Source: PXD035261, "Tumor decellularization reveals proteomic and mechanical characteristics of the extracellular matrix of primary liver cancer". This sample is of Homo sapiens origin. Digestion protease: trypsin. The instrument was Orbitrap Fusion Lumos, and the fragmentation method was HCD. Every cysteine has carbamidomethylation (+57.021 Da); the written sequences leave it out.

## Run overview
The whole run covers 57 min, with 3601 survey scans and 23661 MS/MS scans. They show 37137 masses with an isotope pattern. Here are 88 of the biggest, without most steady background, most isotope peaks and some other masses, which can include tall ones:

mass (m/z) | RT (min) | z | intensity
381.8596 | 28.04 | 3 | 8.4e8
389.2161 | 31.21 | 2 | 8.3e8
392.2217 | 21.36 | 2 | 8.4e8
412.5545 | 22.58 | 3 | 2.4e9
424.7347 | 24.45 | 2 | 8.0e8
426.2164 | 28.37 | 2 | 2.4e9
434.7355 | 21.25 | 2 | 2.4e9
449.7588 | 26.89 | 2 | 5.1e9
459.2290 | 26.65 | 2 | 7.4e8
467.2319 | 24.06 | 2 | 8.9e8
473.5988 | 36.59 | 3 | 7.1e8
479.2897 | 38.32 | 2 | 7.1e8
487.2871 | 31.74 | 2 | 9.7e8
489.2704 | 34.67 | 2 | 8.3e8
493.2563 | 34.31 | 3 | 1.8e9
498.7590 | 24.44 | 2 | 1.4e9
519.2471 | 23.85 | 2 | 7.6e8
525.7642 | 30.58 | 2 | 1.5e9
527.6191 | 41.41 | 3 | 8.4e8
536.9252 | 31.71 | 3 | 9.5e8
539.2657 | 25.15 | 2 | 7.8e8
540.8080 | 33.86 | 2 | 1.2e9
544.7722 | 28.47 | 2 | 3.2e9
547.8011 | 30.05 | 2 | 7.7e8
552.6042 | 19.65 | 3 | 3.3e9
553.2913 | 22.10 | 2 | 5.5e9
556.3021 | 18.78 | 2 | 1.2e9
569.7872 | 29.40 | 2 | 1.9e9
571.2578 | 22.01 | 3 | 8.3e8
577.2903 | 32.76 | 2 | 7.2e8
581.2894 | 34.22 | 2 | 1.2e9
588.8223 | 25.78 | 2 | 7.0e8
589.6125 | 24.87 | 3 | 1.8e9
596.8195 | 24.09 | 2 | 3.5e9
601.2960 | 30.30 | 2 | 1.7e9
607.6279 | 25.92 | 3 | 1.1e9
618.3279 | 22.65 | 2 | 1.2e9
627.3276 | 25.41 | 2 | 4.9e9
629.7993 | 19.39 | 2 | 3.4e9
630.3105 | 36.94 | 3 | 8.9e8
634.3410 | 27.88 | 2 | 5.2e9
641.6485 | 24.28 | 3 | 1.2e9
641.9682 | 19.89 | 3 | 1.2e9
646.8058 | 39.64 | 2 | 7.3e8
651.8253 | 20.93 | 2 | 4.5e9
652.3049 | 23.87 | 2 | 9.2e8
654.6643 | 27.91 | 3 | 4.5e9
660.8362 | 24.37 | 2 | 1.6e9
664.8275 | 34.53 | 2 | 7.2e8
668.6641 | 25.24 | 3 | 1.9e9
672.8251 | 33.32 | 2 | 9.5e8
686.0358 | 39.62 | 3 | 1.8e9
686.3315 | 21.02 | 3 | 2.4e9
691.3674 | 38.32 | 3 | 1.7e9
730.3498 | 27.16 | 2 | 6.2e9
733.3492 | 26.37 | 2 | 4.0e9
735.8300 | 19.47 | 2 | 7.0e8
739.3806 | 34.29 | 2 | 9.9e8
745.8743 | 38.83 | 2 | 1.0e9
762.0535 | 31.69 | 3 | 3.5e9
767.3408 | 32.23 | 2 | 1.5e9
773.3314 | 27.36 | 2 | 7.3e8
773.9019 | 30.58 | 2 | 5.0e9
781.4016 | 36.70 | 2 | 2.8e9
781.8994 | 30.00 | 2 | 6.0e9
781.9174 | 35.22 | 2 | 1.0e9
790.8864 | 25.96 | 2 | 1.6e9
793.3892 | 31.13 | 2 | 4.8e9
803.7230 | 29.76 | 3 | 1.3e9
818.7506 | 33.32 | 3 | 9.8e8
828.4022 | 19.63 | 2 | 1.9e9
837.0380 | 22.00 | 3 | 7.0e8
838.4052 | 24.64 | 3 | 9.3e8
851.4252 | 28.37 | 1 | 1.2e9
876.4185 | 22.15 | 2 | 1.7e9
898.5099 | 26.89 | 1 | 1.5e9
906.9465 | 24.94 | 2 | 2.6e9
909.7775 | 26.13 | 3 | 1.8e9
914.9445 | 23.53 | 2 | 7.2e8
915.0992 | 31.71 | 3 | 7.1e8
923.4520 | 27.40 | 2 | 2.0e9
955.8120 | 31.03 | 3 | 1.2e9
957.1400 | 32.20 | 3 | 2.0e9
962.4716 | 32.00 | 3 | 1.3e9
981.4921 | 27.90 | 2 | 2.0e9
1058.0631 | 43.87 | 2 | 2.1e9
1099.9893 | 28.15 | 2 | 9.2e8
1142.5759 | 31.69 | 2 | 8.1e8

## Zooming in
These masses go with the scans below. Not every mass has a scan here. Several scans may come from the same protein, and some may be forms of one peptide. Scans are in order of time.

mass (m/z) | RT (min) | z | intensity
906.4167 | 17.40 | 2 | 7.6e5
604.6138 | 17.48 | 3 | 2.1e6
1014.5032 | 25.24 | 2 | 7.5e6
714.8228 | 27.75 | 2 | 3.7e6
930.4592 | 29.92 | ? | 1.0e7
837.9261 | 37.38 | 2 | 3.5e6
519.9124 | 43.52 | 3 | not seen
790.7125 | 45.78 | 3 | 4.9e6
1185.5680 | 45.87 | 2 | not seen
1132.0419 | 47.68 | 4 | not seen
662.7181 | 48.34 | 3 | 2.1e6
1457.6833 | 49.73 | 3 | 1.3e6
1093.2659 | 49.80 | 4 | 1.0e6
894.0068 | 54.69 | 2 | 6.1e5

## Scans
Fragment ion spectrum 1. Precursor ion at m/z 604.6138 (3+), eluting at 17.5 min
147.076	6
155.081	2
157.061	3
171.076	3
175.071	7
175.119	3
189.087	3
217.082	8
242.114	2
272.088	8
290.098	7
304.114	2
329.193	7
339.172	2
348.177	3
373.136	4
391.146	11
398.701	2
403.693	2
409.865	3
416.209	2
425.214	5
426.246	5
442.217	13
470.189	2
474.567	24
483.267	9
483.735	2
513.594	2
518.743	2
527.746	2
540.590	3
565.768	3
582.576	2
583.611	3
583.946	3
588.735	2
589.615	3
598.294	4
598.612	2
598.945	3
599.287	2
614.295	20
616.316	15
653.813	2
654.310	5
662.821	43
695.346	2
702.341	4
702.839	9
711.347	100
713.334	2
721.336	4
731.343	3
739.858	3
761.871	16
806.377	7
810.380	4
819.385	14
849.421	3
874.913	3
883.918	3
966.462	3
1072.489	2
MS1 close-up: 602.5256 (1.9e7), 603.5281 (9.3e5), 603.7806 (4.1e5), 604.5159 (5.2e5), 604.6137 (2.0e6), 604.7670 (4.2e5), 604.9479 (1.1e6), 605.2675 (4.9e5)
Likeliest peptide: SSDTPPPGGERN[Deamidated]GAQQGR
Chance of being right: 0.98
From: Lysyl oxidase homolog 1 (LOXL1, Q08397)
Interpreted peaks: 711.347 [y14(2+)], 662.821 [y13(2+)], 614.295 [y12(2+)], 761.871 [y15(2+)], 616.316 [y6], 819.385 [y16(2+)], 391.146 [b4], 702.839 [y14-NH3(2+)], 272.088 [b3-H2O], 217.082 [internal DT], 175.071 [b2], 290.098 [b3], 147.076 [a2], 654.310 [y13-NH3(2+)], 373.136 [b4-H2O], 702.341 [y14-H2O(2+)], 810.380 [y16-H2O(2+)], 598.945 [prec-H2O(3+)+i], 189.087 [internal DT-CO], 157.061 [b2-H2O], 731.343 [y7], 175.119 [y1], 565.768 [y11(2+)], 304.114 [internal SDT], 599.287 [y6-NH3], 470.189 [b5-H2O], 598.612 [prec-H2O(3+)], 155.081 [internal PG], 653.813 [y13-H2O(2+)]

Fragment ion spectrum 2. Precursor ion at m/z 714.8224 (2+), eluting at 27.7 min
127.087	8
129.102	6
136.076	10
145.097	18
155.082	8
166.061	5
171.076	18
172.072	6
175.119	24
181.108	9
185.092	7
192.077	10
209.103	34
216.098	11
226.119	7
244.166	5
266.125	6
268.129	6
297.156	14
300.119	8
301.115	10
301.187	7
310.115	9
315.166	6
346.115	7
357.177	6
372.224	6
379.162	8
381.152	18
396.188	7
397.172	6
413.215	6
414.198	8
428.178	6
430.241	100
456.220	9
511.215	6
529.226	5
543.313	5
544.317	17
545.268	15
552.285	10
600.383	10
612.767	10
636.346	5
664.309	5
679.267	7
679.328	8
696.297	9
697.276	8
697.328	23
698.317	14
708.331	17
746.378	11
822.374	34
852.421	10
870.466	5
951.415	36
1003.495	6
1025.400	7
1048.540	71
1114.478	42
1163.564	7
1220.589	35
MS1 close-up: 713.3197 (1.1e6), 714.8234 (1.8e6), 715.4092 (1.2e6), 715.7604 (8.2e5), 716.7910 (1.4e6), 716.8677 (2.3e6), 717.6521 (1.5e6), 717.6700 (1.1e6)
Likeliest peptide: VSQYENYDPASR
Chance of being right: 0.99
From: Lysyl oxidase homolog 1 (LOXL1, Q08397)
Interpreted peaks: 430.241 [y4], 1114.478 [y9], 951.415 [y8], 822.374 [y7], 175.119 [y1], 708.331 [y6], 545.268 [y5], 297.156 [b3-H2O], 612.767 [y10-H2O(2+)], 136.076 [immonium Y], 379.162 [internal SQY], 315.166 [b3], 413.215 [y4-NH3]

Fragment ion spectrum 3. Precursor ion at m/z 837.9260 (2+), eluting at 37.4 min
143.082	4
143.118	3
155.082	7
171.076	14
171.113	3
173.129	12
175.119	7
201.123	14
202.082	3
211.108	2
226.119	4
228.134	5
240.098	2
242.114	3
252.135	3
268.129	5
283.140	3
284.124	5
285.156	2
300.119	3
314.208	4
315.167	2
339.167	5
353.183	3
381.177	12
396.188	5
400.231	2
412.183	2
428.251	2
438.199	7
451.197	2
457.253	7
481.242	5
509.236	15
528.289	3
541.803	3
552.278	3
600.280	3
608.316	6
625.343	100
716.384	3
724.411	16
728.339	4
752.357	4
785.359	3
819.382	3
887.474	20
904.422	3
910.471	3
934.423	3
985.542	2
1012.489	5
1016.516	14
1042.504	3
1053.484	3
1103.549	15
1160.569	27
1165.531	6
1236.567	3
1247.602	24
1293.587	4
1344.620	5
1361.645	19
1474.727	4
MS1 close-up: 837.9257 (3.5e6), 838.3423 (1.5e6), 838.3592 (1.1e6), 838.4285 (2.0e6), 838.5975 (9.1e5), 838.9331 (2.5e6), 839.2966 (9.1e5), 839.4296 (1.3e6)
Likeliest peptide: SLLNSGSEYVPAGPQR
Chance of being right: 0.99
From: Lysyl oxidase homolog 1 (LOXL1, Q08397)
Interpreted peaks: 625.343 [y6], 1160.569 [y11], 1247.602 [y12], 887.474 [y8], 1361.645 [y13], 724.411 [y7], 1103.549 [y10], 201.123 [b2], 1016.516 [y9], 173.129 [a2], 155.082 [internal GP], 175.119 [y1], 457.253 [y4], 608.316 [y6-NH3], 228.134 [internal LN], 1344.620 [y13-NH3], 1474.727 [y14], 314.208 [b3], 226.119 [internal PQ], 283.140 [internal GPQ], 202.082 [internal NS], 552.278 [y10(2+)], 528.289 [y5], 934.423 [b9-NH3], 400.231 [y3], 428.251 [b4], 315.167 [internal LNS]

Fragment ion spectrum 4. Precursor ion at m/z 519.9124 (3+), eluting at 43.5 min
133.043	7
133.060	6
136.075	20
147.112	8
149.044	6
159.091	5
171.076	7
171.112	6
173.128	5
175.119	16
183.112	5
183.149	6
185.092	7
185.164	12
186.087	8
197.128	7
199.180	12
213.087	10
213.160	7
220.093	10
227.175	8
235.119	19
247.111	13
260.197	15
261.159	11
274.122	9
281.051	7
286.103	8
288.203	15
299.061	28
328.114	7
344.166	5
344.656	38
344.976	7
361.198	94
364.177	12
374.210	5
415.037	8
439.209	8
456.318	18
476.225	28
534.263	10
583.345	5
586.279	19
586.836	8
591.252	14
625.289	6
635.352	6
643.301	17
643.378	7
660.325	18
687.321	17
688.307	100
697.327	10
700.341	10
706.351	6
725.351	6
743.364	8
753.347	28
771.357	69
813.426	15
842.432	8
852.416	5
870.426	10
Likeliest peptide: HPFGFGQVPDN[Deamidated]WR
Chance of being right: 0.99
From: Lysyl oxidase homolog 1 (LOXL1, Q08397)
Interpreted peaks: 688.307 [y5], 361.198 [y2], 771.357 [b7], 344.656 [y5(2+)], 476.225 [y3], 753.347 [b7-H2O], 235.119 [b2], 586.279 [b5], 643.301 [b6], 175.119 [y1], 591.252 [y4], 364.177 [b3-H2O], 870.426 [b8], 213.087 [internal PD], 842.432 [a8], 439.209 [b4], 186.087 [internal GQ], 743.364 [a7], 328.114 [internal PDN[Deamidated]], 185.092 [internal PD-CO], 197.128 [internal VP], 625.289 [b6-H2O], 159.091 [immonium W], 852.416 [b8-H2O]

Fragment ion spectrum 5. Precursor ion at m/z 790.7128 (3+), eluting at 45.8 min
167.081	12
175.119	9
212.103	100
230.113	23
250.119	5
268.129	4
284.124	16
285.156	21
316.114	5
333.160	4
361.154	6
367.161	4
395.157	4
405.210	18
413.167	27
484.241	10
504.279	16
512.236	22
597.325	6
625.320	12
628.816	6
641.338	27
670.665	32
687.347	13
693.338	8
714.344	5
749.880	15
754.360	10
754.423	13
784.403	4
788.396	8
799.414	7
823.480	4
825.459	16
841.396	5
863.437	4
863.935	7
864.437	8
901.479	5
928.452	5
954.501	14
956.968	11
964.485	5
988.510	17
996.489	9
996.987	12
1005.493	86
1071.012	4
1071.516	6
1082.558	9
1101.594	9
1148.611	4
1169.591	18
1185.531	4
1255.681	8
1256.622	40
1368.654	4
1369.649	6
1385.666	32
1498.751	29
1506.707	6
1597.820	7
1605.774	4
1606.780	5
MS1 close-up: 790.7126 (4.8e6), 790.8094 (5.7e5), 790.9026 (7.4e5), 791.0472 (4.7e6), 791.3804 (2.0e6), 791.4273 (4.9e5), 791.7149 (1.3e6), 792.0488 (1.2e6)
Likeliest peptide: GTAMPGEEVLESSQEALHVTER
Chance of being right: 0.99
From: Gremlin-1 (GREM1, O60565)
Interpreted peaks: 212.103 [b3-H2O], 1005.493 [y18(2+)], 1256.622 [y11], 1385.666 [y12], 1498.751 [y13], 413.167 [internal PGEE], 641.338 [y5], 230.113 [b3], 512.236 [internal PGEEV], 405.210 [y3], 1169.591 [y10], 284.124 [internal PGE], 825.459 [y7], 504.279 [y4], 749.880 [y13(2+)], 954.501 [y8], 754.423 [y6], 625.320 [internal PGEEVL], 996.987 [y18-NH3(2+)], 956.968 [y17(2+)], 1082.558 [y9], 175.119 [y1], 996.489 [y18-H2O(2+)], 864.437 [y15(2+)+i], 693.338 [y12(2+)], 799.414 [y14(2+)], 1597.820 [y14], 863.935 [y15(2+)], 628.816 [y11(2+)], 1071.516 [y19(2+)+i], 361.154 [b4], 714.344 [y19(3+)], 928.452 [y16(2+)], 316.114 [internal GEE], 1071.012 [y19(2+)], 333.160 [a4]

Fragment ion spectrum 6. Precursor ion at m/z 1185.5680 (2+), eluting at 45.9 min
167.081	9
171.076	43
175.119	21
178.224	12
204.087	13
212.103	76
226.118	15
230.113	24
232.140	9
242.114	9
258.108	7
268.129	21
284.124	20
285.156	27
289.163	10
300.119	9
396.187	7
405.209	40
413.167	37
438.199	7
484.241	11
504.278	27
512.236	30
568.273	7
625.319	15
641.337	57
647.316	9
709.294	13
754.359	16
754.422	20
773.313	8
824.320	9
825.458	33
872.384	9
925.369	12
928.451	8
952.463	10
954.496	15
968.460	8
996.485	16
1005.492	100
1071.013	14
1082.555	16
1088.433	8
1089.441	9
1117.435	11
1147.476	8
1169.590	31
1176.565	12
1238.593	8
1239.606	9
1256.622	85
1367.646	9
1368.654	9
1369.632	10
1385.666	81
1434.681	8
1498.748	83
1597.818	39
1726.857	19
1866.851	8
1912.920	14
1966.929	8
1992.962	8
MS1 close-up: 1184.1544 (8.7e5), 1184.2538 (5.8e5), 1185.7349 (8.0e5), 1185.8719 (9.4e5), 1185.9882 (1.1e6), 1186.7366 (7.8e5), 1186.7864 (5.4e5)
Same neutral mass as scan 5, in a different charge state and at about the same time. Recurring here: scan 5's y10, y11, y12, y13, y14, y16(2+), y18(2+) and y19(2+).
Likeliest peptide: GTAMPGEEVLESSQEALHVTER
Chance of being right: 0.99
From: Gremlin-1 (GREM1, O60565)
Interpreted peaks: 1005.492 [y18(2+)], 1256.622 [y11], 1498.748 [y13], 1385.666 [y12], 212.103 [b3-H2O], 641.337 [y5], 405.209 [y3], 1597.818 [y14], 413.167 [internal PGEE], 825.458 [y7], 1169.590 [y10], 512.236 [internal PGEEV], 504.278 [y4], 230.113 [b3], 175.119 [y1], 754.422 [y6], 284.124 [internal PGE], 1726.857 [y15], 996.485 [y18-H2O(2+)], 1082.555 [y9], 625.319 [internal PGEEVL], 954.496 [y8], 1071.013 [y19(2+)], 1912.920 [y17], 1176.565 [prec-H2O(2+)], 1368.654 [y12-H2O+i], 1367.646 [y12-H2O], 872.384 [b9], 1239.606 [y11-NH3], 1866.851 [b18], 928.451 [y16(2+)], 773.313 [b8], 1992.962 [y18-NH3], 258.108 [internal QE]

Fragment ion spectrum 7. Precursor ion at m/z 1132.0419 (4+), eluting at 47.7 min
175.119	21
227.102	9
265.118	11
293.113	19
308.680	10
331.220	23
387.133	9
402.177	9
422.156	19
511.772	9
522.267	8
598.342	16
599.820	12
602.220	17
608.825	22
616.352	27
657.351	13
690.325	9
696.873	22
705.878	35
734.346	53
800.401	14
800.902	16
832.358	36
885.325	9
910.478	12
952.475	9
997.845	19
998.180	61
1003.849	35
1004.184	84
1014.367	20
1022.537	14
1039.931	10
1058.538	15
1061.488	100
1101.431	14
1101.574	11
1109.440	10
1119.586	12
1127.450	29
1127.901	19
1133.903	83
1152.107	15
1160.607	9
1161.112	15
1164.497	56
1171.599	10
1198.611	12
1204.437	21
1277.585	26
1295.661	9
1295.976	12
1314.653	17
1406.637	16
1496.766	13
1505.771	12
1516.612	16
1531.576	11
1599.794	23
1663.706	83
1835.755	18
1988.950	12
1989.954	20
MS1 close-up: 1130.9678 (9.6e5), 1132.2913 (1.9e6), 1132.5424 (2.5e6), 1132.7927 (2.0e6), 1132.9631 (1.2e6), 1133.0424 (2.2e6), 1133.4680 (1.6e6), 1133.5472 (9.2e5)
Likeliest peptide: YEEYGGGEELPEYPPQGFYPAPERPYVPPPPPPPDGLDRR
Chance of being right: 0.90
From: Lysyl oxidase homolog 1 (LOXL1, Q08397)
Interpreted peaks: 1004.184 [y27(3+)+i], 1003.849 [y27(3+)], 705.878 [y13(2+)], 1127.450 [b10], 616.352 [y5], 331.220 [y2], 608.825 [y11(2+)], 696.873 [y13-H2O(2+)], 175.119 [y1], 1014.367 [b9], 422.156 [b3], 293.113 [b2], 598.342 [y5-H2O], 1516.612 [b13], 1161.112 [y21(2+)+i], 1152.107 [y21-NH3(2+)], 1022.537 [y9], 1496.766 [y27-NH3(2+)], 657.351 [y12(2+)], 599.820 [y11-H2O(2+)], 1119.586 [y10], 265.118 [a2], 1101.574 [y10-H2O], 1109.440 [b10-H2O], 308.680 [y5(2+)], 690.325 [internal PPQGFY], 885.325 [b8], 511.772 [y9(2+)], 1160.607 [y21(2+)]

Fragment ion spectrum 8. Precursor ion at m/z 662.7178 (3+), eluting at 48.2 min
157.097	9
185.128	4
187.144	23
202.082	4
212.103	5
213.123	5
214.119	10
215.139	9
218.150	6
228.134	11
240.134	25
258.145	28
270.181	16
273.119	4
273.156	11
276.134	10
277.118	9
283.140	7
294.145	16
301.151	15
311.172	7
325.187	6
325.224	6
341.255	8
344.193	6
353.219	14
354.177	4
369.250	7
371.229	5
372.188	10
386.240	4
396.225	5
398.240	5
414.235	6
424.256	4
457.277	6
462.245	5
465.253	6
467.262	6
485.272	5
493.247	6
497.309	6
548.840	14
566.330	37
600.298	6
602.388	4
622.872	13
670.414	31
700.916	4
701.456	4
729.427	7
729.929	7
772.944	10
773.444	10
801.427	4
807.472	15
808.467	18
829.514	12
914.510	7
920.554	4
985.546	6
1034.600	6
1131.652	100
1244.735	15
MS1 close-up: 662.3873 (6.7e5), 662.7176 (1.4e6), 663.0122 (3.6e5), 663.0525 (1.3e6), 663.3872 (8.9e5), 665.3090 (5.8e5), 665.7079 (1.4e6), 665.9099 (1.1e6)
Likeliest peptide: GVTIASGGVLPNIHPELLAK
Chance of being right: 0.99
From: Core histone macro-H2A.1 (MACROH2A1, O75367)
Interpreted peaks: 1131.652 [y10], 566.330 [y10(2+)], 670.414 [y6], 258.145 [b3], 240.134 [b3-H2O], 187.144 [internal TI-CO], 808.467 [y16(2+)], 270.181 [internal GVL], 807.472 [y7], 301.151 [internal SGGV], 1244.735 [y11], 353.219 [b4-H2O], 622.872 [y11(2+)], 228.134 [internal NI], 773.444 [y15(2+)+i], 772.944 [y15(2+)], 214.119 [internal GGV], 157.097 [b2], 215.139 [internal TI], 729.929 [y14(2+)+i], 729.427 [y14(2+)], 325.187 [internal LPN], 1034.600 [y9], 218.150 [y2], 462.245 [internal PNIH], 212.103 [internal PN], 371.229 [b4], 920.554 [y8], 202.082 [internal SGG], 700.916 [y13(2+)], 185.128 [internal IA], 424.256 [b5-H2O], 273.119 [internal ASGG]

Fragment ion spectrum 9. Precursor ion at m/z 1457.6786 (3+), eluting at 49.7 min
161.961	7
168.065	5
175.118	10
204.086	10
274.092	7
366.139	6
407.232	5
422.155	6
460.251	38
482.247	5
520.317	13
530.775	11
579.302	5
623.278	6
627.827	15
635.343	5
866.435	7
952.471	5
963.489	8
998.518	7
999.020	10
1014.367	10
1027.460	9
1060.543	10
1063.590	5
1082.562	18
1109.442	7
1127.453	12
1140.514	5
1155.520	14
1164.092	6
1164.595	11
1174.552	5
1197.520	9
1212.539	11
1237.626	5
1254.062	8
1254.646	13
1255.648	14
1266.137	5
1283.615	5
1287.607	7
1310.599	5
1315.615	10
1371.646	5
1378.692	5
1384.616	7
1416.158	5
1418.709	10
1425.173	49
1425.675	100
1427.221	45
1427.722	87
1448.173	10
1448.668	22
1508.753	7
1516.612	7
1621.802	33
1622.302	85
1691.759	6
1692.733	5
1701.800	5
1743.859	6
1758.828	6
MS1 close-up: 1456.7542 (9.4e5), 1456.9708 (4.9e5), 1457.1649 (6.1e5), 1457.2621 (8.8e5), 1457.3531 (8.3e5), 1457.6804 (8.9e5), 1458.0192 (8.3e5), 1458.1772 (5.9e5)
Likeliest peptide: YEEYGGGEELPEYPPQGFYPAPERPYVPPPPPPPDGLDR as its M+2 isotope
Chance of being right: 0.85
From: Lysyl oxidase homolog 1 (LOXL1, Q08397)
Interpreted peaks: 1427.722 [y26(2+)+i], 1622.302 [y29(2+)+i], 1427.221 [y26(2+)], 460.251 [y4], 1621.802 [y29(2+)], 1082.562 [y20(2+)], 627.827 [y12(2+)], 1255.648 [y12+i], 1254.646 [y12], 1127.453 [b10], 1164.595 [y21(2+)+i], 530.775 [y10(2+)], 1060.543 [y10], 1014.367 [b9], 999.020 [y18(2+)+i], 175.118 [y1], 1418.709 [y26-NH3(2+)], 963.489 [y9], 1516.612 [b13], 1508.753 [y27(2+)], 866.435 [y8], 998.518 [y18(2+)], 1109.442 [b10-H2O], 1164.092 [y21(2+)], 422.155 [b3], 1378.692 [y25(2+)], 579.302 [y11(2+)], 1237.626 [y22(2+)], 1266.137 [y23(2+)], 482.247 [y9(2+)]

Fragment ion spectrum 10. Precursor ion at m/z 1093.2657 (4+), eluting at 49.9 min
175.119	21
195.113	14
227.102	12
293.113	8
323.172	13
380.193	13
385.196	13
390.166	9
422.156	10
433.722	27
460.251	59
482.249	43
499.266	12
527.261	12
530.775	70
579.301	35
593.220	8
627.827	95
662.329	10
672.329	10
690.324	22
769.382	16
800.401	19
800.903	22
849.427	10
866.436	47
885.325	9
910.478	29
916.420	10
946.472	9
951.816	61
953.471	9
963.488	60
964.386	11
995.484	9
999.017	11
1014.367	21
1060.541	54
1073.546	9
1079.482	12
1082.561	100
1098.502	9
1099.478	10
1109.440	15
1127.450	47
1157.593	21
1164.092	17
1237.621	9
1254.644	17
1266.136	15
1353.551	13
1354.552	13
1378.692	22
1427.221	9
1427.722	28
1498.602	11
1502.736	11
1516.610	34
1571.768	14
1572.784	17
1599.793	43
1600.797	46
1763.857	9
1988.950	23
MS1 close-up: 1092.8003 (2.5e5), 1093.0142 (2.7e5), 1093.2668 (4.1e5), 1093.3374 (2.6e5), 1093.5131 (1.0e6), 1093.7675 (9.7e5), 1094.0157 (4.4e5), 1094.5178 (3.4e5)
Likeliest peptide: YEEYGGGEELPEYPPQGFYPAPERPYVPPPPPPPDGLDR as its M+1 isotope
Chance of being right: 0.99
From: Lysyl oxidase homolog 1 (LOXL1, Q08397)
Interpreted peaks: 1082.561 [y20(2+)], 627.827 [y12(2+)], 530.775 [y10(2+)], 951.816 [y26(3+)], 963.488 [y9], 460.251 [y4], 1060.541 [y10], 866.436 [y8], 1127.450 [b10], 482.249 [y9(2+)], 579.301 [y11(2+)], 1516.610 [b13], 1427.722 [y26(2+)+i], 433.722 [y8(2+)], 1378.692 [y25(2+)], 690.324 [internal PPQGFY], 175.119 [y1], 1157.593 [y11], 1014.367 [b9], 1254.644 [y12], 1164.092 [y21(2+)], 769.382 [y7], 1109.440 [b10-H2O], 1266.136 [y23(2+)], 195.113 [internal PP], 1354.552 [b12+i], 323.172 [internal PPQ], 385.196 [y7(2+)], 380.193 [internal PPQG], 1353.551 [b12], 227.102 [internal PE], 527.261 [internal PPQGF], 1498.602 [b13-H2O], 672.329 [y6], 422.156 [b3], 1237.621 [y22(2+)], 885.325 [b8], 1427.221 [y26(2+)], 390.166 [internal PEY], 1073.546 [y20-H2O(2+)], 293.113 [b2]

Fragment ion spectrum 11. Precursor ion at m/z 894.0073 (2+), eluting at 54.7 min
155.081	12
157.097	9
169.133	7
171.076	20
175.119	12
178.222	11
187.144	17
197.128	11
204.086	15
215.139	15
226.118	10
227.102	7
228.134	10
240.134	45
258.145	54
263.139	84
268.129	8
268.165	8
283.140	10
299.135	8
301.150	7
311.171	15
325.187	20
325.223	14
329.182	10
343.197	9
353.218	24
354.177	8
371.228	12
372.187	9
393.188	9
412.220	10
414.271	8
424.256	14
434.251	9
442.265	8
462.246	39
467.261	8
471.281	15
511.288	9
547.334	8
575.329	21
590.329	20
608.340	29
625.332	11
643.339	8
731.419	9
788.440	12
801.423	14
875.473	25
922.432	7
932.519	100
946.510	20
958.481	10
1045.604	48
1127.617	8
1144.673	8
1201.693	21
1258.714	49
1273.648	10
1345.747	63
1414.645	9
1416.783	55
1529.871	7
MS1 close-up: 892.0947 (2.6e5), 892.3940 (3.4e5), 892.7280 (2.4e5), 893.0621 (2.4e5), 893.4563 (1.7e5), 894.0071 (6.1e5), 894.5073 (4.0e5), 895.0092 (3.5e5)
Compared with scan 8, this peptide measures about 199.13 Da lighter. The peaks in common include that scan's b2, b3 and b4. Shifted by that mass: that scan's y6 to 471.281 (y4 here), y7 to 608.340 (y5 here), y10 to 932.519 (y8 here), y11 to 1045.604 (y9 here).
Likeliest peptide: GVTIASGGVLPNIHPELL
Chance of being right: 0.99
From: Core histone macro-H2A.1 (MACROH2A1, O75367)
Interpreted peaks: 932.519 [y8], 1345.747 [y13], 1416.783 [y14], 258.145 [b3], 1258.714 [y12], 1045.604 [y9], 240.134 [b3-H2O], 462.246 [internal PNIH], 608.340 [y5], 353.218 [b4-H2O], 1201.693 [y11], 590.329 [y5-H2O], 325.187 [internal LPN], 187.144 [internal TI-CO], 215.139 [internal TI], 471.281 [y4], 424.256 [b5-H2O], 371.228 [b4], 625.332 [b8-H2O], 197.128 [internal TI-H2O], 329.182 [internal IASG], 228.134 [internal NI], 157.097 [b2], 511.288 [b6-H2O], 414.271 [a5], 442.265 [b5], 643.339 [b8], 1144.673 [y10], 301.150 [internal SGGV], 227.102 [internal PE], 1529.871 [y15]

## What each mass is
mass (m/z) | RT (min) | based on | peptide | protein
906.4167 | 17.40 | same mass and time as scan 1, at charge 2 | SSDTPPPGGERN[Deamidated]GAQQGR | LOXL1
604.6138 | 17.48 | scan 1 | SSDTPPPGGERN[Deamidated]GAQQGR | LOXL1
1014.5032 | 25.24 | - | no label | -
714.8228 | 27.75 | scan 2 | VSQYENYDPASR | LOXL1
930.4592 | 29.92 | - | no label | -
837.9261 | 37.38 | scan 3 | SLLNSGSEYVPAGPQR | LOXL1
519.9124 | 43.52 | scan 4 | HPFGFGQVPDN[Deamidated]WR | LOXL1
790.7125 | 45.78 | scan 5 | GTAMPGEEVLESSQEALHVTER | GREM1
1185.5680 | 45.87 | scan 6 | GTAMPGEEVLESSQEALHVTER | GREM1
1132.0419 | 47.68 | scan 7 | YEEYGGGEELPEYPPQGFYPAPERPYVPPPPPPPDGLDRR | LOXL1
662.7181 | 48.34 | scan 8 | GVTIASGGVLPNIHPELLAK | MACROH2A1
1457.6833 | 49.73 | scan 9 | YEEYGGGEELPEYPPQGFYPAPERPYVPPPPPPPDGLDR as its M+2 isotope | LOXL1
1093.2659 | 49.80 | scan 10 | YEEYGGGEELPEYPPQGFYPAPERPYVPPPPPPPDGLDR as its M+1 isotope | LOXL1
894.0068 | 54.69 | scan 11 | GVTIASGGVLPNIHPELL | MACROH2A1

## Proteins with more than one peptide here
- Scans 1, 2, 3, 4, 7, 9 and 10: 6 peptides of Lysyl oxidase homolog 1 (LOXL1, Q08397). These scans cover residues 53-68, 117-129, 185-196, 234-273 and 336-353 of its 574 residues.
- Scans 8 and 11: 2 peptides of Core histone macro-H2A.1 (MACROH2A1, O75367). These scans cover residues 97-116 of its 369 residues.